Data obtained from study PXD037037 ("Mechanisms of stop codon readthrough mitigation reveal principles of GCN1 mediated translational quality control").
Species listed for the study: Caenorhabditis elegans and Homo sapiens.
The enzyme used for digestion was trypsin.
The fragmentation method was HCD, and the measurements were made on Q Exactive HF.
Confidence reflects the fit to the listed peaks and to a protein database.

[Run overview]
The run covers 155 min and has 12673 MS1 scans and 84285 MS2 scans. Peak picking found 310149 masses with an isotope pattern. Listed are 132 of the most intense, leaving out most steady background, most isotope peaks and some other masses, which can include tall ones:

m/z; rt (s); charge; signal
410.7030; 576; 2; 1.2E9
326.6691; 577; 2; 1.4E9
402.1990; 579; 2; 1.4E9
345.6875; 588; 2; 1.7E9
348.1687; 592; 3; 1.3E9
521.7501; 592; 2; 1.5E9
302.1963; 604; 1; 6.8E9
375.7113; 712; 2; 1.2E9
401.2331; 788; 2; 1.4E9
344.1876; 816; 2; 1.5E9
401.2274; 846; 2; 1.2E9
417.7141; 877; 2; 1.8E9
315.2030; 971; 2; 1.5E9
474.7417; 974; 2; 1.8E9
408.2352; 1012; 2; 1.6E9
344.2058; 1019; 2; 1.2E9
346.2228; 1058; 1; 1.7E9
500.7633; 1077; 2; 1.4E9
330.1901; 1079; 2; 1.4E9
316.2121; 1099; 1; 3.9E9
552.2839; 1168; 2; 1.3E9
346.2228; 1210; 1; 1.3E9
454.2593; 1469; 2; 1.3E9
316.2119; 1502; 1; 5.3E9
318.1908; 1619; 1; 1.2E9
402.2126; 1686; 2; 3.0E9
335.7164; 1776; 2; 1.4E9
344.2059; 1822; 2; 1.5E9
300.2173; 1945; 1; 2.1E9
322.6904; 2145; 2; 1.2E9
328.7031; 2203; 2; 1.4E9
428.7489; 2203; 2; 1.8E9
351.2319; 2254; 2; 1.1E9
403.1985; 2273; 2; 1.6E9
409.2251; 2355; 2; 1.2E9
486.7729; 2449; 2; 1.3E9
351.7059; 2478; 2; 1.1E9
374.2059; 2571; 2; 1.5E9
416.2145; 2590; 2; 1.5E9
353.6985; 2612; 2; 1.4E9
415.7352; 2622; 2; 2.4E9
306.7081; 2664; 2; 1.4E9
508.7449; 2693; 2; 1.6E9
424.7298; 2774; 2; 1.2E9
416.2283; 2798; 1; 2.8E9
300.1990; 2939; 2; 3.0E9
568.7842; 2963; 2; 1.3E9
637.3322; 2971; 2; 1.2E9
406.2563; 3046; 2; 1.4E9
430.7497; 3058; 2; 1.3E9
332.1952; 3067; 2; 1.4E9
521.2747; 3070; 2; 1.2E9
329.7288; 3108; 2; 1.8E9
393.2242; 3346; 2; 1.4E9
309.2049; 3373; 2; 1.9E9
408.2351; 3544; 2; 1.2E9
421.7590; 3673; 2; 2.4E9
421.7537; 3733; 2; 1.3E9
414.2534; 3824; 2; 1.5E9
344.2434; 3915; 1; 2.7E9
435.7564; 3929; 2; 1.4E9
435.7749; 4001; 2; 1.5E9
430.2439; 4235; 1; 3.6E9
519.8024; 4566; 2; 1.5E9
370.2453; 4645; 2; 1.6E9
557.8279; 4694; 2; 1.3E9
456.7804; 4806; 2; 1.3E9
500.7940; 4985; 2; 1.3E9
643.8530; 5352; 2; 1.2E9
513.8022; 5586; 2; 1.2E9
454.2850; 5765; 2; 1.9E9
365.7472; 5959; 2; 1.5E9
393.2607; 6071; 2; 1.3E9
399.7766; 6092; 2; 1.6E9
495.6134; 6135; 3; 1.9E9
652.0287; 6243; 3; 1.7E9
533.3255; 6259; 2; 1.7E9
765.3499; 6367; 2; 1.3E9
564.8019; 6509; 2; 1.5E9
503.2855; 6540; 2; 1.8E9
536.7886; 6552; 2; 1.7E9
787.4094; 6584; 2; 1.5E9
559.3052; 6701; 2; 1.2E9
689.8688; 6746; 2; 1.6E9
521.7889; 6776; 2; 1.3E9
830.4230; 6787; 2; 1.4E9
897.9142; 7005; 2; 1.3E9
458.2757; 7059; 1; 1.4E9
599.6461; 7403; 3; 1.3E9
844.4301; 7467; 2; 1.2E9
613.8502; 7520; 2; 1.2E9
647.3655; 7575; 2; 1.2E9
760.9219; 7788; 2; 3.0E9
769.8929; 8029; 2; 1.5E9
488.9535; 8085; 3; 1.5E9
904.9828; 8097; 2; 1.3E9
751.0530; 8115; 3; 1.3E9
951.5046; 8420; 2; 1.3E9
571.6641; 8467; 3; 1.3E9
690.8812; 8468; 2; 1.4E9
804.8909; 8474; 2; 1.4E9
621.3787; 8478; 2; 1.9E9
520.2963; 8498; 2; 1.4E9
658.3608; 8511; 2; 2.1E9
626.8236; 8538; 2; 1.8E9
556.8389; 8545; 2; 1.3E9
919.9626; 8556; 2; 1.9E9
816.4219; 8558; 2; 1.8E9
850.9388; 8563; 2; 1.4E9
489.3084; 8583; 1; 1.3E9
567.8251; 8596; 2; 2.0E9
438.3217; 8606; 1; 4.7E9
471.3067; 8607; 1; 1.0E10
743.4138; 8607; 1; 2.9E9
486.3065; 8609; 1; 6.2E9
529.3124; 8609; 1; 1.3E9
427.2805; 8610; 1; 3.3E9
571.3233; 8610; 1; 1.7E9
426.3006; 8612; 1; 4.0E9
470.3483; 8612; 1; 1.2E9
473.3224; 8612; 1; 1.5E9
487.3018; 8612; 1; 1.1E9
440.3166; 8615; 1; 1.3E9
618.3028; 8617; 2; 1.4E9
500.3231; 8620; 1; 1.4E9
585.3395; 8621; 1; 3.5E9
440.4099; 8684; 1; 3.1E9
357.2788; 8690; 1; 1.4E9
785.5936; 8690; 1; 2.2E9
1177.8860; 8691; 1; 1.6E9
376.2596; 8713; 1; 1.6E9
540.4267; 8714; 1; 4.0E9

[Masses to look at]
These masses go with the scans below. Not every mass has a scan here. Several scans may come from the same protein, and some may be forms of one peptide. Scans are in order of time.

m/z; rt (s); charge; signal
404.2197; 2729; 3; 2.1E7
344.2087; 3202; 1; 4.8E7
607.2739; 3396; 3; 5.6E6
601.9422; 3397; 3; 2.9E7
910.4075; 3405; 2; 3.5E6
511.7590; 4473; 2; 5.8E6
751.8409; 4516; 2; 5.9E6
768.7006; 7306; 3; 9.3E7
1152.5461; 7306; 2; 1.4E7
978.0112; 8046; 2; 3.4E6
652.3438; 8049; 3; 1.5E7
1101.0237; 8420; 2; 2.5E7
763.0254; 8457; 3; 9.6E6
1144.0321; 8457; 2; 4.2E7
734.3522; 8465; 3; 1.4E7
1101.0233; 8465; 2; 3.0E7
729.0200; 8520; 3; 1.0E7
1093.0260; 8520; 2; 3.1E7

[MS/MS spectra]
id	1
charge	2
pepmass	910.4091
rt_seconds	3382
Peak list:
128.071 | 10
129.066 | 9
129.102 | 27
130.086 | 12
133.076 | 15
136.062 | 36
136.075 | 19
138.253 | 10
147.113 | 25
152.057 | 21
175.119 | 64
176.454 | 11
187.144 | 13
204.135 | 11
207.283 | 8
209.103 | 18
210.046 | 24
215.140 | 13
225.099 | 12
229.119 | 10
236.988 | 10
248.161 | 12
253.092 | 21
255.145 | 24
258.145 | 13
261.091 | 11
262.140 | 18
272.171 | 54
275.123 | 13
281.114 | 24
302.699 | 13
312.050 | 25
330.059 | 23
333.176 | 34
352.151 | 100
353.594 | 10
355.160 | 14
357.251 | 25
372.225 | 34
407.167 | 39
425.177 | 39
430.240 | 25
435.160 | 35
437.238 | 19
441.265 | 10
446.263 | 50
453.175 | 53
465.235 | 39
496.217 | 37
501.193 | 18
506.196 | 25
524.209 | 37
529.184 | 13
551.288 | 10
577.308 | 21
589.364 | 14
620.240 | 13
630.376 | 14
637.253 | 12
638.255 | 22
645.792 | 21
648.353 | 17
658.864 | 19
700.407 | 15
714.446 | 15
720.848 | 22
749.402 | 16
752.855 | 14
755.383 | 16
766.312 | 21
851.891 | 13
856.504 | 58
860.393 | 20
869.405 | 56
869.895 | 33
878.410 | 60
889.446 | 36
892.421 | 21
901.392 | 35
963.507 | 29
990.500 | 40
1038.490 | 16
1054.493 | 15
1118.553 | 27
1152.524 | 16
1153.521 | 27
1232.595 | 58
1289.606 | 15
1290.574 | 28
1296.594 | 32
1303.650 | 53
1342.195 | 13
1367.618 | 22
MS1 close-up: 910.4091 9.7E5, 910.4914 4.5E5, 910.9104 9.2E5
Proposed sequence: EADHANQTGM(+15.99)TAFGTPR, probability 99%
Source protein: Calponin-like protein OV9M (clik-1, Q23050)
Annotation: 175.119: y1, 878.410: y8-H2O, 1232.595: y12-CH4SO, 272.171: y2, 453.175: b4, 990.500: y10-CH4SO, 425.177: b8-H2O^2, 524.209: b5, 496.217: a5, 901.392: parent-H2O^2, 435.160: b4-H2O, 1296.594: y12, 1118.553: y11-CH4SO, 430.240: y4, 506.196: b5-H2O, 255.145: y2-NH3, 638.255: b6, 1367.618: y13, 720.848: y14-CH4SO^2, 766.312: b7, 577.308: y5, 648.353: y6, 749.402: y7, 1054.493: y10, 752.855: y14^2, 620.240: b6-H2O

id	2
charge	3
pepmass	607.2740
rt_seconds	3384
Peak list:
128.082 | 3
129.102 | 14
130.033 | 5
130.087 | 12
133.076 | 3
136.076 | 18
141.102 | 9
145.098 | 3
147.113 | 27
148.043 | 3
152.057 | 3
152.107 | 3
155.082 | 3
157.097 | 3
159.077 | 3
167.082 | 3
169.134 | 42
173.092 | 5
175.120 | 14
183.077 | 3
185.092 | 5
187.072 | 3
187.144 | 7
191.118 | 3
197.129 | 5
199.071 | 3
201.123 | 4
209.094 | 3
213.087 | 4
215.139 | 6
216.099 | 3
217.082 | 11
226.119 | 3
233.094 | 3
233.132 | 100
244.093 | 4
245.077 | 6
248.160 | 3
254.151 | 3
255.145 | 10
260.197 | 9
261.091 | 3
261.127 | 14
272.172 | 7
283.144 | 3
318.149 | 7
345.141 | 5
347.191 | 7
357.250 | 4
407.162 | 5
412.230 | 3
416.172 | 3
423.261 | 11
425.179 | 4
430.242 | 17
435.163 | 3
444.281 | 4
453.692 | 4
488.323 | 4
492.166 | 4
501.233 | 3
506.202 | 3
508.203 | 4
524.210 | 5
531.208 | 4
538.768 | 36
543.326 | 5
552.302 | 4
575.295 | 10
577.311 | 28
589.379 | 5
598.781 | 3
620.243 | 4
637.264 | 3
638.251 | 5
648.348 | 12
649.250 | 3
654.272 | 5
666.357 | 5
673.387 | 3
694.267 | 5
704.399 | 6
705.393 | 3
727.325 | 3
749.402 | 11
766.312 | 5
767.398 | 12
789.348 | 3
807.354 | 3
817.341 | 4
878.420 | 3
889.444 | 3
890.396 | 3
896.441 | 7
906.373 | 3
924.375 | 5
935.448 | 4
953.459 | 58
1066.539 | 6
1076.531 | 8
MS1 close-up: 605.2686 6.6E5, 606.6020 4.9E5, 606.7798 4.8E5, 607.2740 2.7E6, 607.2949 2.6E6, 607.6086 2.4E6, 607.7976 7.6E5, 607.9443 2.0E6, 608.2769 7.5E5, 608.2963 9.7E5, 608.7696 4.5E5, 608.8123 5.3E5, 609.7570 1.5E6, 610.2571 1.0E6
The same neutral mass as scan 1, at another charge and at about the same time. Recurring here: scan 1's b6, b7, y1, y2, y4, y5, y6 and y7.
Proposed sequence: EADHANQTGM(+15.99)TAFGTPR, probability 99%
Source protein: Calponin-like protein OV9M (clik-1, Q23050)
Annotation: 953.459: y9, 577.311: y5, 430.242: y4, 175.120: y1, 648.348: y6, 749.402: y7, 255.145: y2-NH3, 896.441: y8, 272.172: y2, 924.375: b9, 407.162: internal TGM(+15.99)T, 638.251: b6, 173.092: a2, 524.210: b5, 766.312: b7, 453.692: b9-H2O^2, 620.243: b6-H2O, 935.448: y9-H2O, 425.179: b8-H2O^2, 435.163: b4-H2O, 906.373: b9-H2O, 412.230: y4-H2O, 506.202: b5-H2O, 878.420: y8-H2O, 183.077: b2-H2O
Looks chimeric with: M(+15.99)IGETNEYIK (2+, m/z 607.29): 147.113: y1, 260.197: y2, 261.127: b2, 318.149: b3, 423.261: y3, 552.302: y4, 767.398: y6, 1066.539: y9

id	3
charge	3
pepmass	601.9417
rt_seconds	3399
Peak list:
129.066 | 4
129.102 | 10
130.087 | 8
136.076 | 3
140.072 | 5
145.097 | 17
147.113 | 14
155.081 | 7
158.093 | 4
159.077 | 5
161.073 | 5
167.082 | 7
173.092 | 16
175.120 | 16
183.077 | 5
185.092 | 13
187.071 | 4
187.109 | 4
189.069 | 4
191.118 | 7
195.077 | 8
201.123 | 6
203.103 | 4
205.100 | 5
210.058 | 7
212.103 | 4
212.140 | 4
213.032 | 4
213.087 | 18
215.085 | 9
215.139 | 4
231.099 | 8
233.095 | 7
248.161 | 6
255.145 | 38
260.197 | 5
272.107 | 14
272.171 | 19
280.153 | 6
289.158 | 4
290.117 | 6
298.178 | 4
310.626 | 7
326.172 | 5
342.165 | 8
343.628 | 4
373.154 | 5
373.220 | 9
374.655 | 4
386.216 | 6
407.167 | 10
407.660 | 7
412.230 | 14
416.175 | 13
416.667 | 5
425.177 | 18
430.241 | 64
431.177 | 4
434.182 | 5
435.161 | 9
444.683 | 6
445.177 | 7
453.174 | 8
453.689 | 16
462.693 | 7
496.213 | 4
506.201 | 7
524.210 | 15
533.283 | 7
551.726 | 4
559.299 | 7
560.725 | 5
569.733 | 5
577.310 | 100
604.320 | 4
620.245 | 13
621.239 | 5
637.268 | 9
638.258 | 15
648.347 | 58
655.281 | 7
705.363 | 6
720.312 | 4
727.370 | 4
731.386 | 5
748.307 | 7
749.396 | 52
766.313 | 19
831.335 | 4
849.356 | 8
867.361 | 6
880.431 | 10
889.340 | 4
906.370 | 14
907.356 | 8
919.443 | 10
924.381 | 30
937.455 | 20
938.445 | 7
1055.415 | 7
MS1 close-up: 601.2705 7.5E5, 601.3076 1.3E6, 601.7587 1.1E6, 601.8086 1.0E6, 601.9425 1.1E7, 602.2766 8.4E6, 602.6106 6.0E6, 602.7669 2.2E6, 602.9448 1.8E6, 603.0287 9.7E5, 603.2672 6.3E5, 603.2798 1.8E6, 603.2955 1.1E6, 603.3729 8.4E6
Against scan 2, this peptide measures about 16.00 Da lighter. Shared peaks include that scan's b7, b9, y1, y2, y4, y5, y6 and y7. Shifted by that mass: that scan's y8 to 880.431, y9 to 937.455.
Proposed sequence: EADHANQTGMTAFGTPR, probability 99%
Source protein: Calponin-like protein OV9M (clik-1, Q23050)
Annotation: 577.310: y5, 430.241: y4, 648.347: y6, 749.396: y7, 255.145: y2-NH3, 924.381: b9, 937.455: y9, 766.313: b7, 272.171: y2, 425.177: b8-H2O^2, 453.689: b9-H2O^2, 173.092: a2, 175.120: y1, 524.210: b5, 638.258: b6, 272.107: internal TGM-H2O, 906.370: b9-H2O, 412.230: y4-H2O, 620.245: b6-H2O, 880.431: y8, 919.443: y9-H2O, 435.161: b4-H2O, 373.220: y3, 215.085: internal MT-H2O, 907.356: b9-NH3, 453.174: b4, 849.356: b8-H2O, 559.299: y5-H2O, 1055.415: b10, 506.201: b5-H2O, 310.626: b6-H2O^2, 748.307: b7-H2O, 233.095: internal MT, 462.693: b9^2, 867.361: b8, 290.117: internal TGM, 280.153: y5-H2O^2, 159.077: internal TG, 205.100: internal FG, 569.733: b11-H2O^2, 731.386: y7-H2O, 183.077: b2-H2O, 161.073: internal GM-CO, 434.182: b8^2, 289.158: y5^2, 189.069: internal GM, 496.213: a5, 374.655: b7-H2O^2, 187.071: internal AD, 158.093: y1-NH3

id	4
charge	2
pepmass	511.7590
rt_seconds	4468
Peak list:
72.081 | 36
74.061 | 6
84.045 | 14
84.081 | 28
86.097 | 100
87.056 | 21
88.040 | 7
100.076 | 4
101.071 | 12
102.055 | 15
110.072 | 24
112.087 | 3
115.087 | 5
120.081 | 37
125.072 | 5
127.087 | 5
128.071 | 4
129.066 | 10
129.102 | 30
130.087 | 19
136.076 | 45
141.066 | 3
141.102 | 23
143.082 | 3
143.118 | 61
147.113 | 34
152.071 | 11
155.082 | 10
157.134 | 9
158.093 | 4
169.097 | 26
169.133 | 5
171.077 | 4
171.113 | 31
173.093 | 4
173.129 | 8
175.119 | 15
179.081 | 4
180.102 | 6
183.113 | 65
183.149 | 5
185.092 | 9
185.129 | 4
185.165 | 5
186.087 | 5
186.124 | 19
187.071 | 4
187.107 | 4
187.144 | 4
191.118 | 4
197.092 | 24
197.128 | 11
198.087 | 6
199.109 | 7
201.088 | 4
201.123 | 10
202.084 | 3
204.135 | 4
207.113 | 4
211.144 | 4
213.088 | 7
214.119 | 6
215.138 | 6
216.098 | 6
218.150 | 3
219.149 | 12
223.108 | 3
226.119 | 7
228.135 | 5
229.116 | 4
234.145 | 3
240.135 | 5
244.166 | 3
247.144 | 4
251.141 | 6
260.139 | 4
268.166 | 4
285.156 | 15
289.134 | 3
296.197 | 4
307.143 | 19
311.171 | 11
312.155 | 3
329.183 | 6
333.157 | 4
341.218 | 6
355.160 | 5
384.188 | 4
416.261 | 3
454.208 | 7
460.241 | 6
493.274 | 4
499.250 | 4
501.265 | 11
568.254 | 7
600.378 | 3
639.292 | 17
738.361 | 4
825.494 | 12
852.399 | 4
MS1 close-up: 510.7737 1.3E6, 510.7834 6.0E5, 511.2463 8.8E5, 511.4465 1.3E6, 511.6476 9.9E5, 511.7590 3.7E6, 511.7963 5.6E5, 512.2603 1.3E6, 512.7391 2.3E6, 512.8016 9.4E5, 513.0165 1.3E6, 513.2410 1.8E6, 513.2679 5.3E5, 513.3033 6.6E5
Proposed sequence: GLNVANFC(+57.02)K, probability 99%
Source protein: Large ribosomal subunit protein uL11m (mrpl-11, P34264)
Annotation: 86.097: immonium L/I, 143.118: a2, 120.081: immonium F, 72.081: immonium V, 147.113: y1, 171.113: b2, 129.102: y1-H2O, 84.081: immonium K-NH3, 87.056: immonium N, 130.087: y1-NH3, 307.143: y2, 639.292: y5, 285.156: b3, 454.208: y3, 568.254: y4, 738.361: y6, 333.157: internal ANF, 852.399: y7, 289.134: y2-H2O

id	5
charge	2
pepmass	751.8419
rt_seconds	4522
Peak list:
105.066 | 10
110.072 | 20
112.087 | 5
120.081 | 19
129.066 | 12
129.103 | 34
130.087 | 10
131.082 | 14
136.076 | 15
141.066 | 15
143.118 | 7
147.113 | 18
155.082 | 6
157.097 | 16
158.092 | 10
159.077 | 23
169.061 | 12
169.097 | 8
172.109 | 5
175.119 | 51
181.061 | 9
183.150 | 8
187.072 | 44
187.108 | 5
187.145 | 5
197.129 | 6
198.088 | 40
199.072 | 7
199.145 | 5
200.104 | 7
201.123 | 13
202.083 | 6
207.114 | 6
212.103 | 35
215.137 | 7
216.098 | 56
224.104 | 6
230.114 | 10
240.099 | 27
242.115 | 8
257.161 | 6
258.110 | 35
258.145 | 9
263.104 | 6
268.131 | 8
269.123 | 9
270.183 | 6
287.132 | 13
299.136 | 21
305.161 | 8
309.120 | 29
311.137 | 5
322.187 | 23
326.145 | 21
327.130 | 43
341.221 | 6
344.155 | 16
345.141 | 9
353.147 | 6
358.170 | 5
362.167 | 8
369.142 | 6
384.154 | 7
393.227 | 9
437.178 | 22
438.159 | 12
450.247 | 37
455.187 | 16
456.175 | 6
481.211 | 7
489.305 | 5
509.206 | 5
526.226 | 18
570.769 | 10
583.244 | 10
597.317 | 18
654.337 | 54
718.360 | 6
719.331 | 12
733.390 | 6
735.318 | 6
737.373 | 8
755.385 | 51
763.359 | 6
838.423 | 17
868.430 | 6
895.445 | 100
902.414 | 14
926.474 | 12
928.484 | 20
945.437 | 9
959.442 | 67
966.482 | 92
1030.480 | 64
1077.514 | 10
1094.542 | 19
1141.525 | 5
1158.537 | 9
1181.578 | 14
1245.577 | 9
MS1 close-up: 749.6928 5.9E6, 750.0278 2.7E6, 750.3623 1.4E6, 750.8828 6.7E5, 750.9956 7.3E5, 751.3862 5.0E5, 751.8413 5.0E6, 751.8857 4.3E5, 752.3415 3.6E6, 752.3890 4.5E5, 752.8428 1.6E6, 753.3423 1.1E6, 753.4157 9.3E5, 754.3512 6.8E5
Proposed sequence: EGASQAGM(+15.99)TGFGAFR, probability 99%
Source protein: Calponin-like protein OV9M (clik-1, Q23050)
Annotation: 895.445: y9-CH4SO, 966.482: y10-CH4SO, 959.442: y9, 1030.480: y10, 216.098: internal SQ, 654.337: y6, 175.119: y1, 755.385: y7, 187.072: b2, 327.130: b4-H2O, 198.088: internal SQ-H2O, 450.247: y4, 258.110: b3, 240.099: b3-H2O, 322.187: y2, 159.077: a2, 1094.542: y11-CH4SO, 120.081: immonium F, 597.317: y5, 526.226: b6-H2O, 838.423: y8-CH4SO, 344.155: internal GASQ, 455.187: b5-H2O, 1181.578: y12-CH4SO, 902.414: y8, 169.061: b2-H2O, 129.066: internal GA, 230.114: a3, 583.244: b7-H2O, 570.769: y11-H2O^2, 158.092: y1-NH3, 1158.537: y11, 1245.577: y12, 345.141: b4, 393.227: y3, 737.373: y7-H2O, 305.161: y2-NH3, 200.104: internal QA, 456.175: b5-NH3, 112.087: immonium R-NH3, 358.170: internal ASQA, 172.109: internal QA-CO

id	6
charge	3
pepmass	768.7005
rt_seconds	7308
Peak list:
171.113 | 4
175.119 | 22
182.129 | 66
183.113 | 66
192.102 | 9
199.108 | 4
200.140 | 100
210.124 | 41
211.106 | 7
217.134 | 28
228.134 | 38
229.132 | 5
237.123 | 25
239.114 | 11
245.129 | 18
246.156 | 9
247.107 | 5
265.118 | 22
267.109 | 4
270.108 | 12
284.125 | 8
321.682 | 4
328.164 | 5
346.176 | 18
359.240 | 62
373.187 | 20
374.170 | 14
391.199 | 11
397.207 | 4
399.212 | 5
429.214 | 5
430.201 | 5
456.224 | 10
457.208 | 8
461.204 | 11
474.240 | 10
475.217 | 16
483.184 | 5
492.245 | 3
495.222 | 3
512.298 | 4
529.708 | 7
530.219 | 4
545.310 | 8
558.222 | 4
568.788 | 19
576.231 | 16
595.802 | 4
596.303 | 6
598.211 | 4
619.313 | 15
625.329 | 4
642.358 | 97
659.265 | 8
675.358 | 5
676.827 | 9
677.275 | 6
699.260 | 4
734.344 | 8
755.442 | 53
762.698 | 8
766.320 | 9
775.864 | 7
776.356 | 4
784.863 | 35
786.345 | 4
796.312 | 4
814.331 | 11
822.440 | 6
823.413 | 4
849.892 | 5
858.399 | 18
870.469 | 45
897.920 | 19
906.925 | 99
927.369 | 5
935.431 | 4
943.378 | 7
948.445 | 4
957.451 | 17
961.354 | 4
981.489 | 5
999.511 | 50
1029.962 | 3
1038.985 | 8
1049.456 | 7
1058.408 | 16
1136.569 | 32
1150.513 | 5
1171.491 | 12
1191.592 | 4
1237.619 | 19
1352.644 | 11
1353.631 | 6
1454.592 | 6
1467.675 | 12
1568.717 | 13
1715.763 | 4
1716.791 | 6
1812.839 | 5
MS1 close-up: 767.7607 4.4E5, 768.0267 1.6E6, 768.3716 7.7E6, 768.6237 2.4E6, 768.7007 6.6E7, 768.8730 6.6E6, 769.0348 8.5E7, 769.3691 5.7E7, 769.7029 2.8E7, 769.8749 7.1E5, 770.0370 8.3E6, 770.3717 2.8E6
Proposed sequence: QVYTPFTDDTHEDLPADIAR, probability 99%
Source protein: Calponin-like protein OV9M (clik-1, Q23050)
Annotation: 200.140: a2, 906.925: y16^2, 642.358: y6, 359.240: y3, 755.442: y7, 999.511: y9, 870.469: y8, 210.124: b2-H2O, 228.134: b2, 784.863: y14^2, 1136.569: y10, 217.134: internal PF-CO, 237.123: internal YT-CO, 175.119: y1, 265.118: internal YT, 373.187: b3-H2O, 897.920: y16-H2O^2, 568.788: y10^2, 1237.619: y11, 346.176: internal TPF, 245.129: internal PF, 858.399: y15^2, 957.451: y17^2, 576.231: internal PFTDD, 475.217: b4-NH3, 619.313: y11^2, 374.170: b3-NH3, 1568.717: y14, 1467.675: y13, 1352.644: y12, 239.114: internal TH, 391.199: b3, 461.204: internal PFTD, 474.240: b4-H2O, 676.827: y12^2, 246.156: y2, 766.320: b13-H2O^2, 762.698: parent-H2O^3, 734.344: y13^2, 1038.985: y18^2, 284.125: internal PAD, 545.310: y5, 1049.456: b9-H2O, 211.106: b2-NH3, 775.864: y14-H2O^2, 677.275: internal PFTDDT, 483.184: internal DTHE, 328.164: internal TPF-H2O, 1812.839: y16, 247.107: internal YT-H2O, 1150.513: b10-H2O, 849.892: y15-NH3^2, 229.132: y2-NH3, 321.682: y6^2, 267.109: internal HE, 948.445: y17-H2O^2, 776.356: y14-NH3^2, 171.113: internal TP-CO, 397.207: internal DLPA, 199.108: internal TP, 625.329: y6-NH3, 495.222: internal HEDL, 492.245: b4, 1029.962: b18^2

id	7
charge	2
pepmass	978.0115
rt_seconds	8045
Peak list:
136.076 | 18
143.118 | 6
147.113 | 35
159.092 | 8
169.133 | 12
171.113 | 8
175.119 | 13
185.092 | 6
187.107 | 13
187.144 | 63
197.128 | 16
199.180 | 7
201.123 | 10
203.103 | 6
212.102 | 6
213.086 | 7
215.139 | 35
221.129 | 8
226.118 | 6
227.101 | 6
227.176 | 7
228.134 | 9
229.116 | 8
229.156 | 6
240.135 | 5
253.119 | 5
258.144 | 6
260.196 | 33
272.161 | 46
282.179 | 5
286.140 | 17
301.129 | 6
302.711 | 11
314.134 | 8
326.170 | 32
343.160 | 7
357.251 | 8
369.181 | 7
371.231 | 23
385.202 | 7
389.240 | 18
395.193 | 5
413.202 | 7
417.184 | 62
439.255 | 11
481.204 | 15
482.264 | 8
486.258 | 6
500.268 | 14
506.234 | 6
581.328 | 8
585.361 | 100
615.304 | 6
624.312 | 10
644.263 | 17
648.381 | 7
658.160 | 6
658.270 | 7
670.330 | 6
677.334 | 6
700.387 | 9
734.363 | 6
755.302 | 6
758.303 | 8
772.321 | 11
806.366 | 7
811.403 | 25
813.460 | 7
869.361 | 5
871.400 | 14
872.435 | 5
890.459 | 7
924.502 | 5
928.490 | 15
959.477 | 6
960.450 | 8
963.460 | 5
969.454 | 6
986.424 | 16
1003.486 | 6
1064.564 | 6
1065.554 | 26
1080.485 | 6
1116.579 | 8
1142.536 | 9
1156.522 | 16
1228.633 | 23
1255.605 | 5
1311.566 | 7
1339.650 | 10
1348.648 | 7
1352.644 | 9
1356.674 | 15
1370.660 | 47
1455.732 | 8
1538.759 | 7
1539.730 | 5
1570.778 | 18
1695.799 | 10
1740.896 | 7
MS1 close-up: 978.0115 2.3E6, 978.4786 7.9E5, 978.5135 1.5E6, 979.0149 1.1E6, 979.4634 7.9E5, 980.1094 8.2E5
Proposed sequence: TLGIDVQYHDLDPVELK, probability 99%
Source protein: Large ribosomal subunit protein uL11m (mrpl-11, P34264)
Annotation: 585.361: y5, 187.144: a2, 1370.660: b12, 272.161: b3, 147.113: y1, 215.139: b2, 260.196: y2, 326.170: internal LDP, 1065.554: y9, 371.231: y3-H2O, 1228.633: y10, 389.240: y3, 1570.778: y13, 136.076: immonium Y, 286.140: internal GID, 197.128: b2-H2O, 928.490: y8, 1356.674: y11, 481.204: internal HDLD, 500.268: b5, 439.255: internal PVEL, 1339.650: y11-NH3, 1695.799: b15, 201.123: internal ID-CO, 1142.536: b10, 1352.644: b12-H2O, 700.387: y6, 228.134: internal VQ, 171.113: internal LG, 482.264: b5-H2O, 1455.732: y12, 581.328: b6-H2O, 229.116: internal ID, 213.086: internal DP, 890.459: b8, 343.160: internal DVQ, 813.460: y7, 1740.896: y15, 185.092: internal DP-CO, 301.129: internal YH, 143.118: internal LG-CO, 734.363: b13^2, 670.330: y11-NH3^2, 872.435: b8-H2O

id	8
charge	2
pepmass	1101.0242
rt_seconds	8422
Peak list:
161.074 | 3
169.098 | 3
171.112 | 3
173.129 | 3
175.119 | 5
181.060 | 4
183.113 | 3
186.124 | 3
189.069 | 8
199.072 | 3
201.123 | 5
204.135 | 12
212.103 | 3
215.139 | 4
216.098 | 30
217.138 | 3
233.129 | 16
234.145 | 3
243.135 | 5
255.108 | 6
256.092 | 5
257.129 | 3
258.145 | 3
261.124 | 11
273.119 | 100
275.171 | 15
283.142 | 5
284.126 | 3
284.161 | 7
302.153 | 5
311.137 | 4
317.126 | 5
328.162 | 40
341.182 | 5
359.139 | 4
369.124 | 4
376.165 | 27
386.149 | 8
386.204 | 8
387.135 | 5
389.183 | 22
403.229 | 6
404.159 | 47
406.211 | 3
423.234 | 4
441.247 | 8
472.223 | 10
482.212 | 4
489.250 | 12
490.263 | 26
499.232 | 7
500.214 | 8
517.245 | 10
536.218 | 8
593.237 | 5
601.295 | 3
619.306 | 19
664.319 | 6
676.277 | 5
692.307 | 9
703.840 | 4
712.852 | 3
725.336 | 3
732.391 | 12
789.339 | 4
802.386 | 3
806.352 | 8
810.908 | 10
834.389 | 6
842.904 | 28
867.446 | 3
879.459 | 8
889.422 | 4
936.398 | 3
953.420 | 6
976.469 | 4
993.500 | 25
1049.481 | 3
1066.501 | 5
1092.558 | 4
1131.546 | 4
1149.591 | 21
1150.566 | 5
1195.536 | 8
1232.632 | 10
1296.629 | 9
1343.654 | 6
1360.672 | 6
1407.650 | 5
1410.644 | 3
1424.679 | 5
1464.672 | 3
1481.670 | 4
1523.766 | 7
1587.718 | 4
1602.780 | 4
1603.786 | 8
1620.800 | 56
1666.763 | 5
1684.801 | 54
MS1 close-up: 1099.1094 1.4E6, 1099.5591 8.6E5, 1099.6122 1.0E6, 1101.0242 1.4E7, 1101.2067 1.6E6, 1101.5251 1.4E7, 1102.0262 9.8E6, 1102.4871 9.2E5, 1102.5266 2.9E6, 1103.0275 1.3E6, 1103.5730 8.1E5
Proposed sequence: SQGMIPYQM(+15.99)GVNFLESQAGK, probability 99%
Source protein: Calponin-like protein OV9M (clik-1, Q23050)
Annotation: 273.119: b3, 1620.800: y15-CH4SO, 1684.801: y15, 404.159: b4, 216.098: b2, 842.904: y15^2, 376.165: a4, 490.263: y5, 993.500: y9, 389.183: internal PYQ, 1149.591: y11, 619.306: y6, 233.129: internal PY-CO, 275.171: y3, 204.135: y2, 489.250: a5, 732.391: y7, 261.124: internal PY, 1232.632: y12-CH4SO, 517.245: b5, 810.908: y15-CH4SO^2, 692.307: internal PYQM(+15.99)GV, 1296.629: y12, 879.459: y8, 386.149: b4-H2O, 189.069: internal GM, 500.214: b5-NH3, 536.218: internal PYQM(+15.99), 386.204: y4-NH3, 499.232: b5-H2O, 834.389: y15-NH3^2, 255.108: b3-H2O, 403.229: y4, 317.126: internal QGM, 256.092: b3-NH3, 1424.679: y13, 302.153: internal GMI, 387.135: b4-NH3, 1407.650: y13-NH3, 243.135: internal LE, 593.237: internal PYQM(+15.99)G, 703.840: y13-H2O^2, 976.469: y9-NH3, 215.139: internal LE-CO, 712.852: y13^2, 199.072: b2-NH3, 601.295: y6-H2O, 186.124: y2-H2O, 161.074: internal GM-CO, 258.145: y3-NH3

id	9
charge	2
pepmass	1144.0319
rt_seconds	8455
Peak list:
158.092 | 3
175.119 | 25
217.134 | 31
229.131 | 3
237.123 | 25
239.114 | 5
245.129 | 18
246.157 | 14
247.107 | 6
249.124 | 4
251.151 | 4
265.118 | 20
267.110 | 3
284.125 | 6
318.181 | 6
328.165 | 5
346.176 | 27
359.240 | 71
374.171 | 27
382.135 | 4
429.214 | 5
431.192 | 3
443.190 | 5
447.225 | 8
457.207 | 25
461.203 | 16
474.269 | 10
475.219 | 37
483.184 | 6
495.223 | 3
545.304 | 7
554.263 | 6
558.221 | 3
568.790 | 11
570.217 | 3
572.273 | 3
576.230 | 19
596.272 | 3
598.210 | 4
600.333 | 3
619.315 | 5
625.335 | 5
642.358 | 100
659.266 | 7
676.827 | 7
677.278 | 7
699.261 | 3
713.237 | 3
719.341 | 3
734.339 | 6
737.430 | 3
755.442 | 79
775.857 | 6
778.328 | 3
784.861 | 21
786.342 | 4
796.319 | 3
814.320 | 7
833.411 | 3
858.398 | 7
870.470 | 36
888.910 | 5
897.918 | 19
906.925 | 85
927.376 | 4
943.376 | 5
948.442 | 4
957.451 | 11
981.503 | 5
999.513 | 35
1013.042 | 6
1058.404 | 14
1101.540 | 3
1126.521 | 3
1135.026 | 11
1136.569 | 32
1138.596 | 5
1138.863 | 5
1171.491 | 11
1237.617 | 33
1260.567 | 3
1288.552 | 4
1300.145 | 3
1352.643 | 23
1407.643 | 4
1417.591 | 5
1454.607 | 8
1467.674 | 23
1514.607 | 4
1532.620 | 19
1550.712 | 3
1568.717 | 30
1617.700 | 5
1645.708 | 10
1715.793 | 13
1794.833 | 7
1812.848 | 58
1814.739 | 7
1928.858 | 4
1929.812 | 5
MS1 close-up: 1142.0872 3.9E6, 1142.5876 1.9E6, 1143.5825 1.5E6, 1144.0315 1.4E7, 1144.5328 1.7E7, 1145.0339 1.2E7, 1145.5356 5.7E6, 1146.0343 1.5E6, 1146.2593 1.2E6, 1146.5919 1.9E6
Against scan 6, the neutral mass is about 17.03 Da lighter. Shared peaks include scan 6's y13, y13^2, y14, y14^2, y15^2, y16, y16^2 and y17^2. Moved by the same mass: that scan's b3 to 374.171, b4 to 475.219.
Proposed sequence: (-17.03)-QVYTPFTDDTHEDLPADIAR, probability 99%
Source protein: Calponin-like protein OV9M (clik-1, Q23050)
Annotation: 642.358: y6, 906.925: y16^2, 755.442: y7, 359.240: y3, 1812.848: y16, 475.219: b4, 870.470: y8, 999.513: y9, 1237.617: y11, 1136.569: y10, 217.134: internal PF-CO, 1568.717: y14, 374.171: b3, 346.176: a3, 457.207: b4-H2O, 175.119: y1, 237.123: internal YT-CO, 1467.674: y13, 1352.643: y12, 784.861: y14^2, 265.118: internal YT, 1532.620: b13, 576.230: internal PFTDD, 897.918: y16-H2O^2, 245.129: internal PF, 461.203: internal PFTD, 246.157: y2, 1715.793: y15, 1135.026: parent-H2O^2, 568.790: y10^2, 957.451: y17^2, 474.269: y4, 1645.708: b14, 447.225: a4, 858.398: y15^2, 677.278: internal PFTDDT, 1794.833: y16-H2O, 545.304: y5, 676.827: y12^2, 554.263: b5-H2O, 734.339: y13^2, 775.857: y14-H2O^2, 483.184: internal DTHE, 247.107: internal YT-H2O, 284.125: internal PAD, 619.315: y11^2, 625.335: y6-NH3, 1417.591: b12, 981.503: y9-H2O, 1617.700: a14, 239.114: internal TH, 1514.607: b13-H2O, 382.135: internal HED, 1288.552: b11, 249.124: internal FT, 948.442: y17-H2O^2, 229.131: y2-NH3, 495.223: internal HEDL, 737.430: y7-H2O, 572.273: b5, 1550.712: y14-H2O, 158.092: y1-NH3, 267.110: internal HE, 719.341: b6

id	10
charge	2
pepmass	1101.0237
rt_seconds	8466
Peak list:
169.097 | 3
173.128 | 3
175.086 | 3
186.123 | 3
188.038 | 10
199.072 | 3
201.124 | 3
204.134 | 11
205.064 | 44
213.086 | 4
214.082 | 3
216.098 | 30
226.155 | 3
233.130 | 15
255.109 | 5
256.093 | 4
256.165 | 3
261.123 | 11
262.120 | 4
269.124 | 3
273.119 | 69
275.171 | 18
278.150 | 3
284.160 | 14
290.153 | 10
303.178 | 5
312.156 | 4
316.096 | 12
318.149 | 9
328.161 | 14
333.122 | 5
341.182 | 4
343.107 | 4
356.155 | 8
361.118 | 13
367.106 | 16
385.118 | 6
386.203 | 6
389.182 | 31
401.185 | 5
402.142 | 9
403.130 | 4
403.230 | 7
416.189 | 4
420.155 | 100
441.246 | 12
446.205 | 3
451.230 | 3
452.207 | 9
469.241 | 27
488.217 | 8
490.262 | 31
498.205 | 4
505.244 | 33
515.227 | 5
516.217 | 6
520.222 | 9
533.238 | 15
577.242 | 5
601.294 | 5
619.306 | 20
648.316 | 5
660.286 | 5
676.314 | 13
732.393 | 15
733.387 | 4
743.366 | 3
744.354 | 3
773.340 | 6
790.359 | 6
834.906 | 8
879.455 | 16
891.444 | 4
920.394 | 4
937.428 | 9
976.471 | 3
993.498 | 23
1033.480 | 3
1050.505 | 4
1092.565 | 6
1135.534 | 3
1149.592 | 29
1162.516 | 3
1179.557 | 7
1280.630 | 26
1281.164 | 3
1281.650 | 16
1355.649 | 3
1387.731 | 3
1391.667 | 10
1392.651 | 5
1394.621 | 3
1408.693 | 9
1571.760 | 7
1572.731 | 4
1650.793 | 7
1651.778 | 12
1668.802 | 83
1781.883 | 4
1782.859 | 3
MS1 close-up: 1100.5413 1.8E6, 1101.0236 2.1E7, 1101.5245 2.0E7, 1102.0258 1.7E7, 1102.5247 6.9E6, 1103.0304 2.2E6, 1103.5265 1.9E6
Same precursor as scan 8. A modification may sit on another residue here, which would move the fragments between the two sites. The peaks in common include that scan's y3, y4, y5, y6, y7, y8, y9 and y11.
Proposed sequence: SQGM(+15.99)IPYQMGVNFLESQAGK, probability 99%
Source protein: Calponin-like protein OV9M (clik-1, Q23050)
Annotation: 420.155: b4, 1668.802: y15, 273.119: b3, 205.064: internal GM(+15.99), 505.244: a5, 490.262: y5, 389.182: internal PYQ, 216.098: b2, 1149.592: y11, 469.241: b5-CH4SO, 1280.630: y12, 993.498: y9, 619.306: y6, 275.171: y3, 879.455: y8, 732.393: y7, 233.130: internal PY-CO, 533.238: b5, 676.314: internal PYQMGV, 1651.778: y15-NH3, 261.123: internal PY, 204.134: y2, 1391.667: y13-NH3, 318.149: internal GM(+15.99)I, 402.142: b4-H2O, 520.222: internal PYQM, 1408.693: y13, 356.155: b4-CH4SO, 834.906: y15^2, 1650.793: y15-H2O, 403.230: y4, 1571.760: y14, 516.217: b5-NH3, 1092.565: y10, 386.203: y4-NH3, 333.122: internal QGM(+15.99), 577.242: internal PYQMG, 601.294: y6-H2O, 255.109: b3-H2O, 515.227: b5-H2O, 891.444: y16^2, 1781.883: y16, 256.093: b3-NH3, 403.130: b4-NH3, 262.120: internal NF, 446.205: internal QGM(+15.99)I, 976.471: y9-NH3, 186.123: y2-H2O, 199.072: b2-NH3

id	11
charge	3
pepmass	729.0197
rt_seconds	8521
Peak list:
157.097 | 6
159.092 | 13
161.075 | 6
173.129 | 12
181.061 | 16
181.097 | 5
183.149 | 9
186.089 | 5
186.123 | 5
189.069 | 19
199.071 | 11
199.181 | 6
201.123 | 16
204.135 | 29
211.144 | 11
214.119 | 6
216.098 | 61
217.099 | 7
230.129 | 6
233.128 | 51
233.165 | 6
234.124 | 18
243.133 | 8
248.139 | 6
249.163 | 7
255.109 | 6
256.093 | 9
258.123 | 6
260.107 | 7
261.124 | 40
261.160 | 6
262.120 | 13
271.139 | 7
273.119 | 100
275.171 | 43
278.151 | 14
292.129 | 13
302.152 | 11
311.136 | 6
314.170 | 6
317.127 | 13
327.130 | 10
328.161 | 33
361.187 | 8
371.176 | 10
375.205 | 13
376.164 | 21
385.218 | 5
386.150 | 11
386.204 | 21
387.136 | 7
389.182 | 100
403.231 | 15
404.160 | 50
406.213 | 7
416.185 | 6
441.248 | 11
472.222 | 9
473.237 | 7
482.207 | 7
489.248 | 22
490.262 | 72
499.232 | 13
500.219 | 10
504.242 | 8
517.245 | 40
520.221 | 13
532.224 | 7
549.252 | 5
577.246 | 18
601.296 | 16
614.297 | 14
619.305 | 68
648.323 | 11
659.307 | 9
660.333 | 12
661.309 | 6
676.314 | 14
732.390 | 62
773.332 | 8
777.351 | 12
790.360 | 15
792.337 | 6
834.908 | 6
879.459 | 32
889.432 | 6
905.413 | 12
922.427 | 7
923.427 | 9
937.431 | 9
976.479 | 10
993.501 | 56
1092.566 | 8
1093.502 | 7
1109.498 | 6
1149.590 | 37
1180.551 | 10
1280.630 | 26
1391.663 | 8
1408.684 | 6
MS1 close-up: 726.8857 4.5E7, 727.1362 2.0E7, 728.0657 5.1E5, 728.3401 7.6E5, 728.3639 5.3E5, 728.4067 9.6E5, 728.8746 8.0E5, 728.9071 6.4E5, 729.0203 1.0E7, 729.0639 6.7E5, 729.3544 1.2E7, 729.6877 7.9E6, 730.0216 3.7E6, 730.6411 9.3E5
Compared with scan 10, this peptide measures about 16.00 Da lighter. The peaks in common include scan 10's y7, y8, y9, y10, y11, y12, y13 and y15^2. Shifted by that mass: scan 10's b4 to 404.160, b5 to 517.245.
Proposed sequence: SQGMIPYQMGVNFLESQAGK, probability 99%
Source protein: Calponin-like protein OV9M (clik-1, Q23050)
Annotation: 389.182: internal PYQ, 273.119: b3, 490.262: y5, 619.305: y6, 732.390: y7, 216.098: b2, 993.501: y9, 233.128: internal PY-CO, 404.160: b4, 275.171: y3, 517.245: b5, 261.124: internal PY, 1149.590: y11, 879.459: y8, 204.135: y2, 1280.630: y12, 489.248: a5, 386.204: y4-NH3, 376.164: a4, 189.069: internal GM, 577.246: internal PYQMG, 234.124: internal NF-CO, 601.296: y6-H2O, 403.231: y4, 676.314: internal PYQMGV, 614.297: b6, 499.232: b5-H2O, 292.129: internal YQ, 262.120: internal NF, 317.127: internal QGM, 520.221: internal PYQM, 375.205: internal NFL, 905.413: b8, 386.150: b4-H2O, 302.152: internal GMI, 199.071: b2-NH3, 211.144: internal IP, 976.479: y9-NH3, 500.219: b5-NH3, 183.149: internal IP-CO, 256.093: b3-NH3, 361.187: internal VNF, 1391.663: y13-NH3, 243.133: internal LE, 1092.566: y10, 504.242: internal NFLE, 271.139: internal GVN, 260.107: internal QM, 217.099: b2+i, 387.136: b4-NH3, 473.237: y5-NH3, 161.075: internal GM-CO, 233.165: internal FL-CO, 255.109: b3-H2O, 214.119: internal VN, 1408.684: y13, 261.160: internal FL, 157.097: internal GV, 834.908: y15^2, 186.089: internal QG, 385.218: y4-H2O, 186.123: y2-H2O

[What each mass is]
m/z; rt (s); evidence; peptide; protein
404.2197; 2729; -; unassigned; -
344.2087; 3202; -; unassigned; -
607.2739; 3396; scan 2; EADHANQTGM(+15.99)TAFGTPR; clik-1
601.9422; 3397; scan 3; EADHANQTGMTAFGTPR; clik-1
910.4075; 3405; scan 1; EADHANQTGM(+15.99)TAFGTPR; clik-1
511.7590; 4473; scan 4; GLNVANFC(+57.02)K; mrpl-11
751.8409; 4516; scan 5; EGASQAGM(+15.99)TGFGAFR; clik-1
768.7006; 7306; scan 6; QVYTPFTDDTHEDLPADIAR; clik-1
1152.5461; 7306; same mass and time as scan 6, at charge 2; QVYTPFTDDTHEDLPADIAR; clik-1
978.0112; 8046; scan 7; TLGIDVQYHDLDPVELK; mrpl-11
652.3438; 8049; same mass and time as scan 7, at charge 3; TLGIDVQYHDLDPVELK; mrpl-11
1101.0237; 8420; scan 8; SQGMIPYQM(+15.99)GVNFLESQAGK; clik-1
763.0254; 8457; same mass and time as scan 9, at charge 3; (-17.03)-QVYTPFTDDTHEDLPADIAR; clik-1
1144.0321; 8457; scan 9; (-17.03)-QVYTPFTDDTHEDLPADIAR; clik-1
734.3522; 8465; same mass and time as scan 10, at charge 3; SQGM(+15.99)IPYQMGVNFLESQAGK; clik-1
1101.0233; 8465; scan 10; SQGM(+15.99)IPYQMGVNFLESQAGK; clik-1
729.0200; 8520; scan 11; SQGMIPYQMGVNFLESQAGK; clik-1
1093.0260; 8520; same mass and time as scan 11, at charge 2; SQGMIPYQMGVNFLESQAGK; clik-1

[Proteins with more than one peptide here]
- Scans 1, 2, 3, 5, 6, 8, 9, 10 and 11: 4 peptides of Calponin-like protein OV9M (clik-1, Q23050). These scans cover residues 293-307, 321-340, 348-367 and 379-395 of its 406 residues.
- Scans 4 and 7: 2 peptides of Large ribosomal subunit protein uL11m (mrpl-11, P34264). These scans cover residues 46-54 and 150-166 of its 195 residues.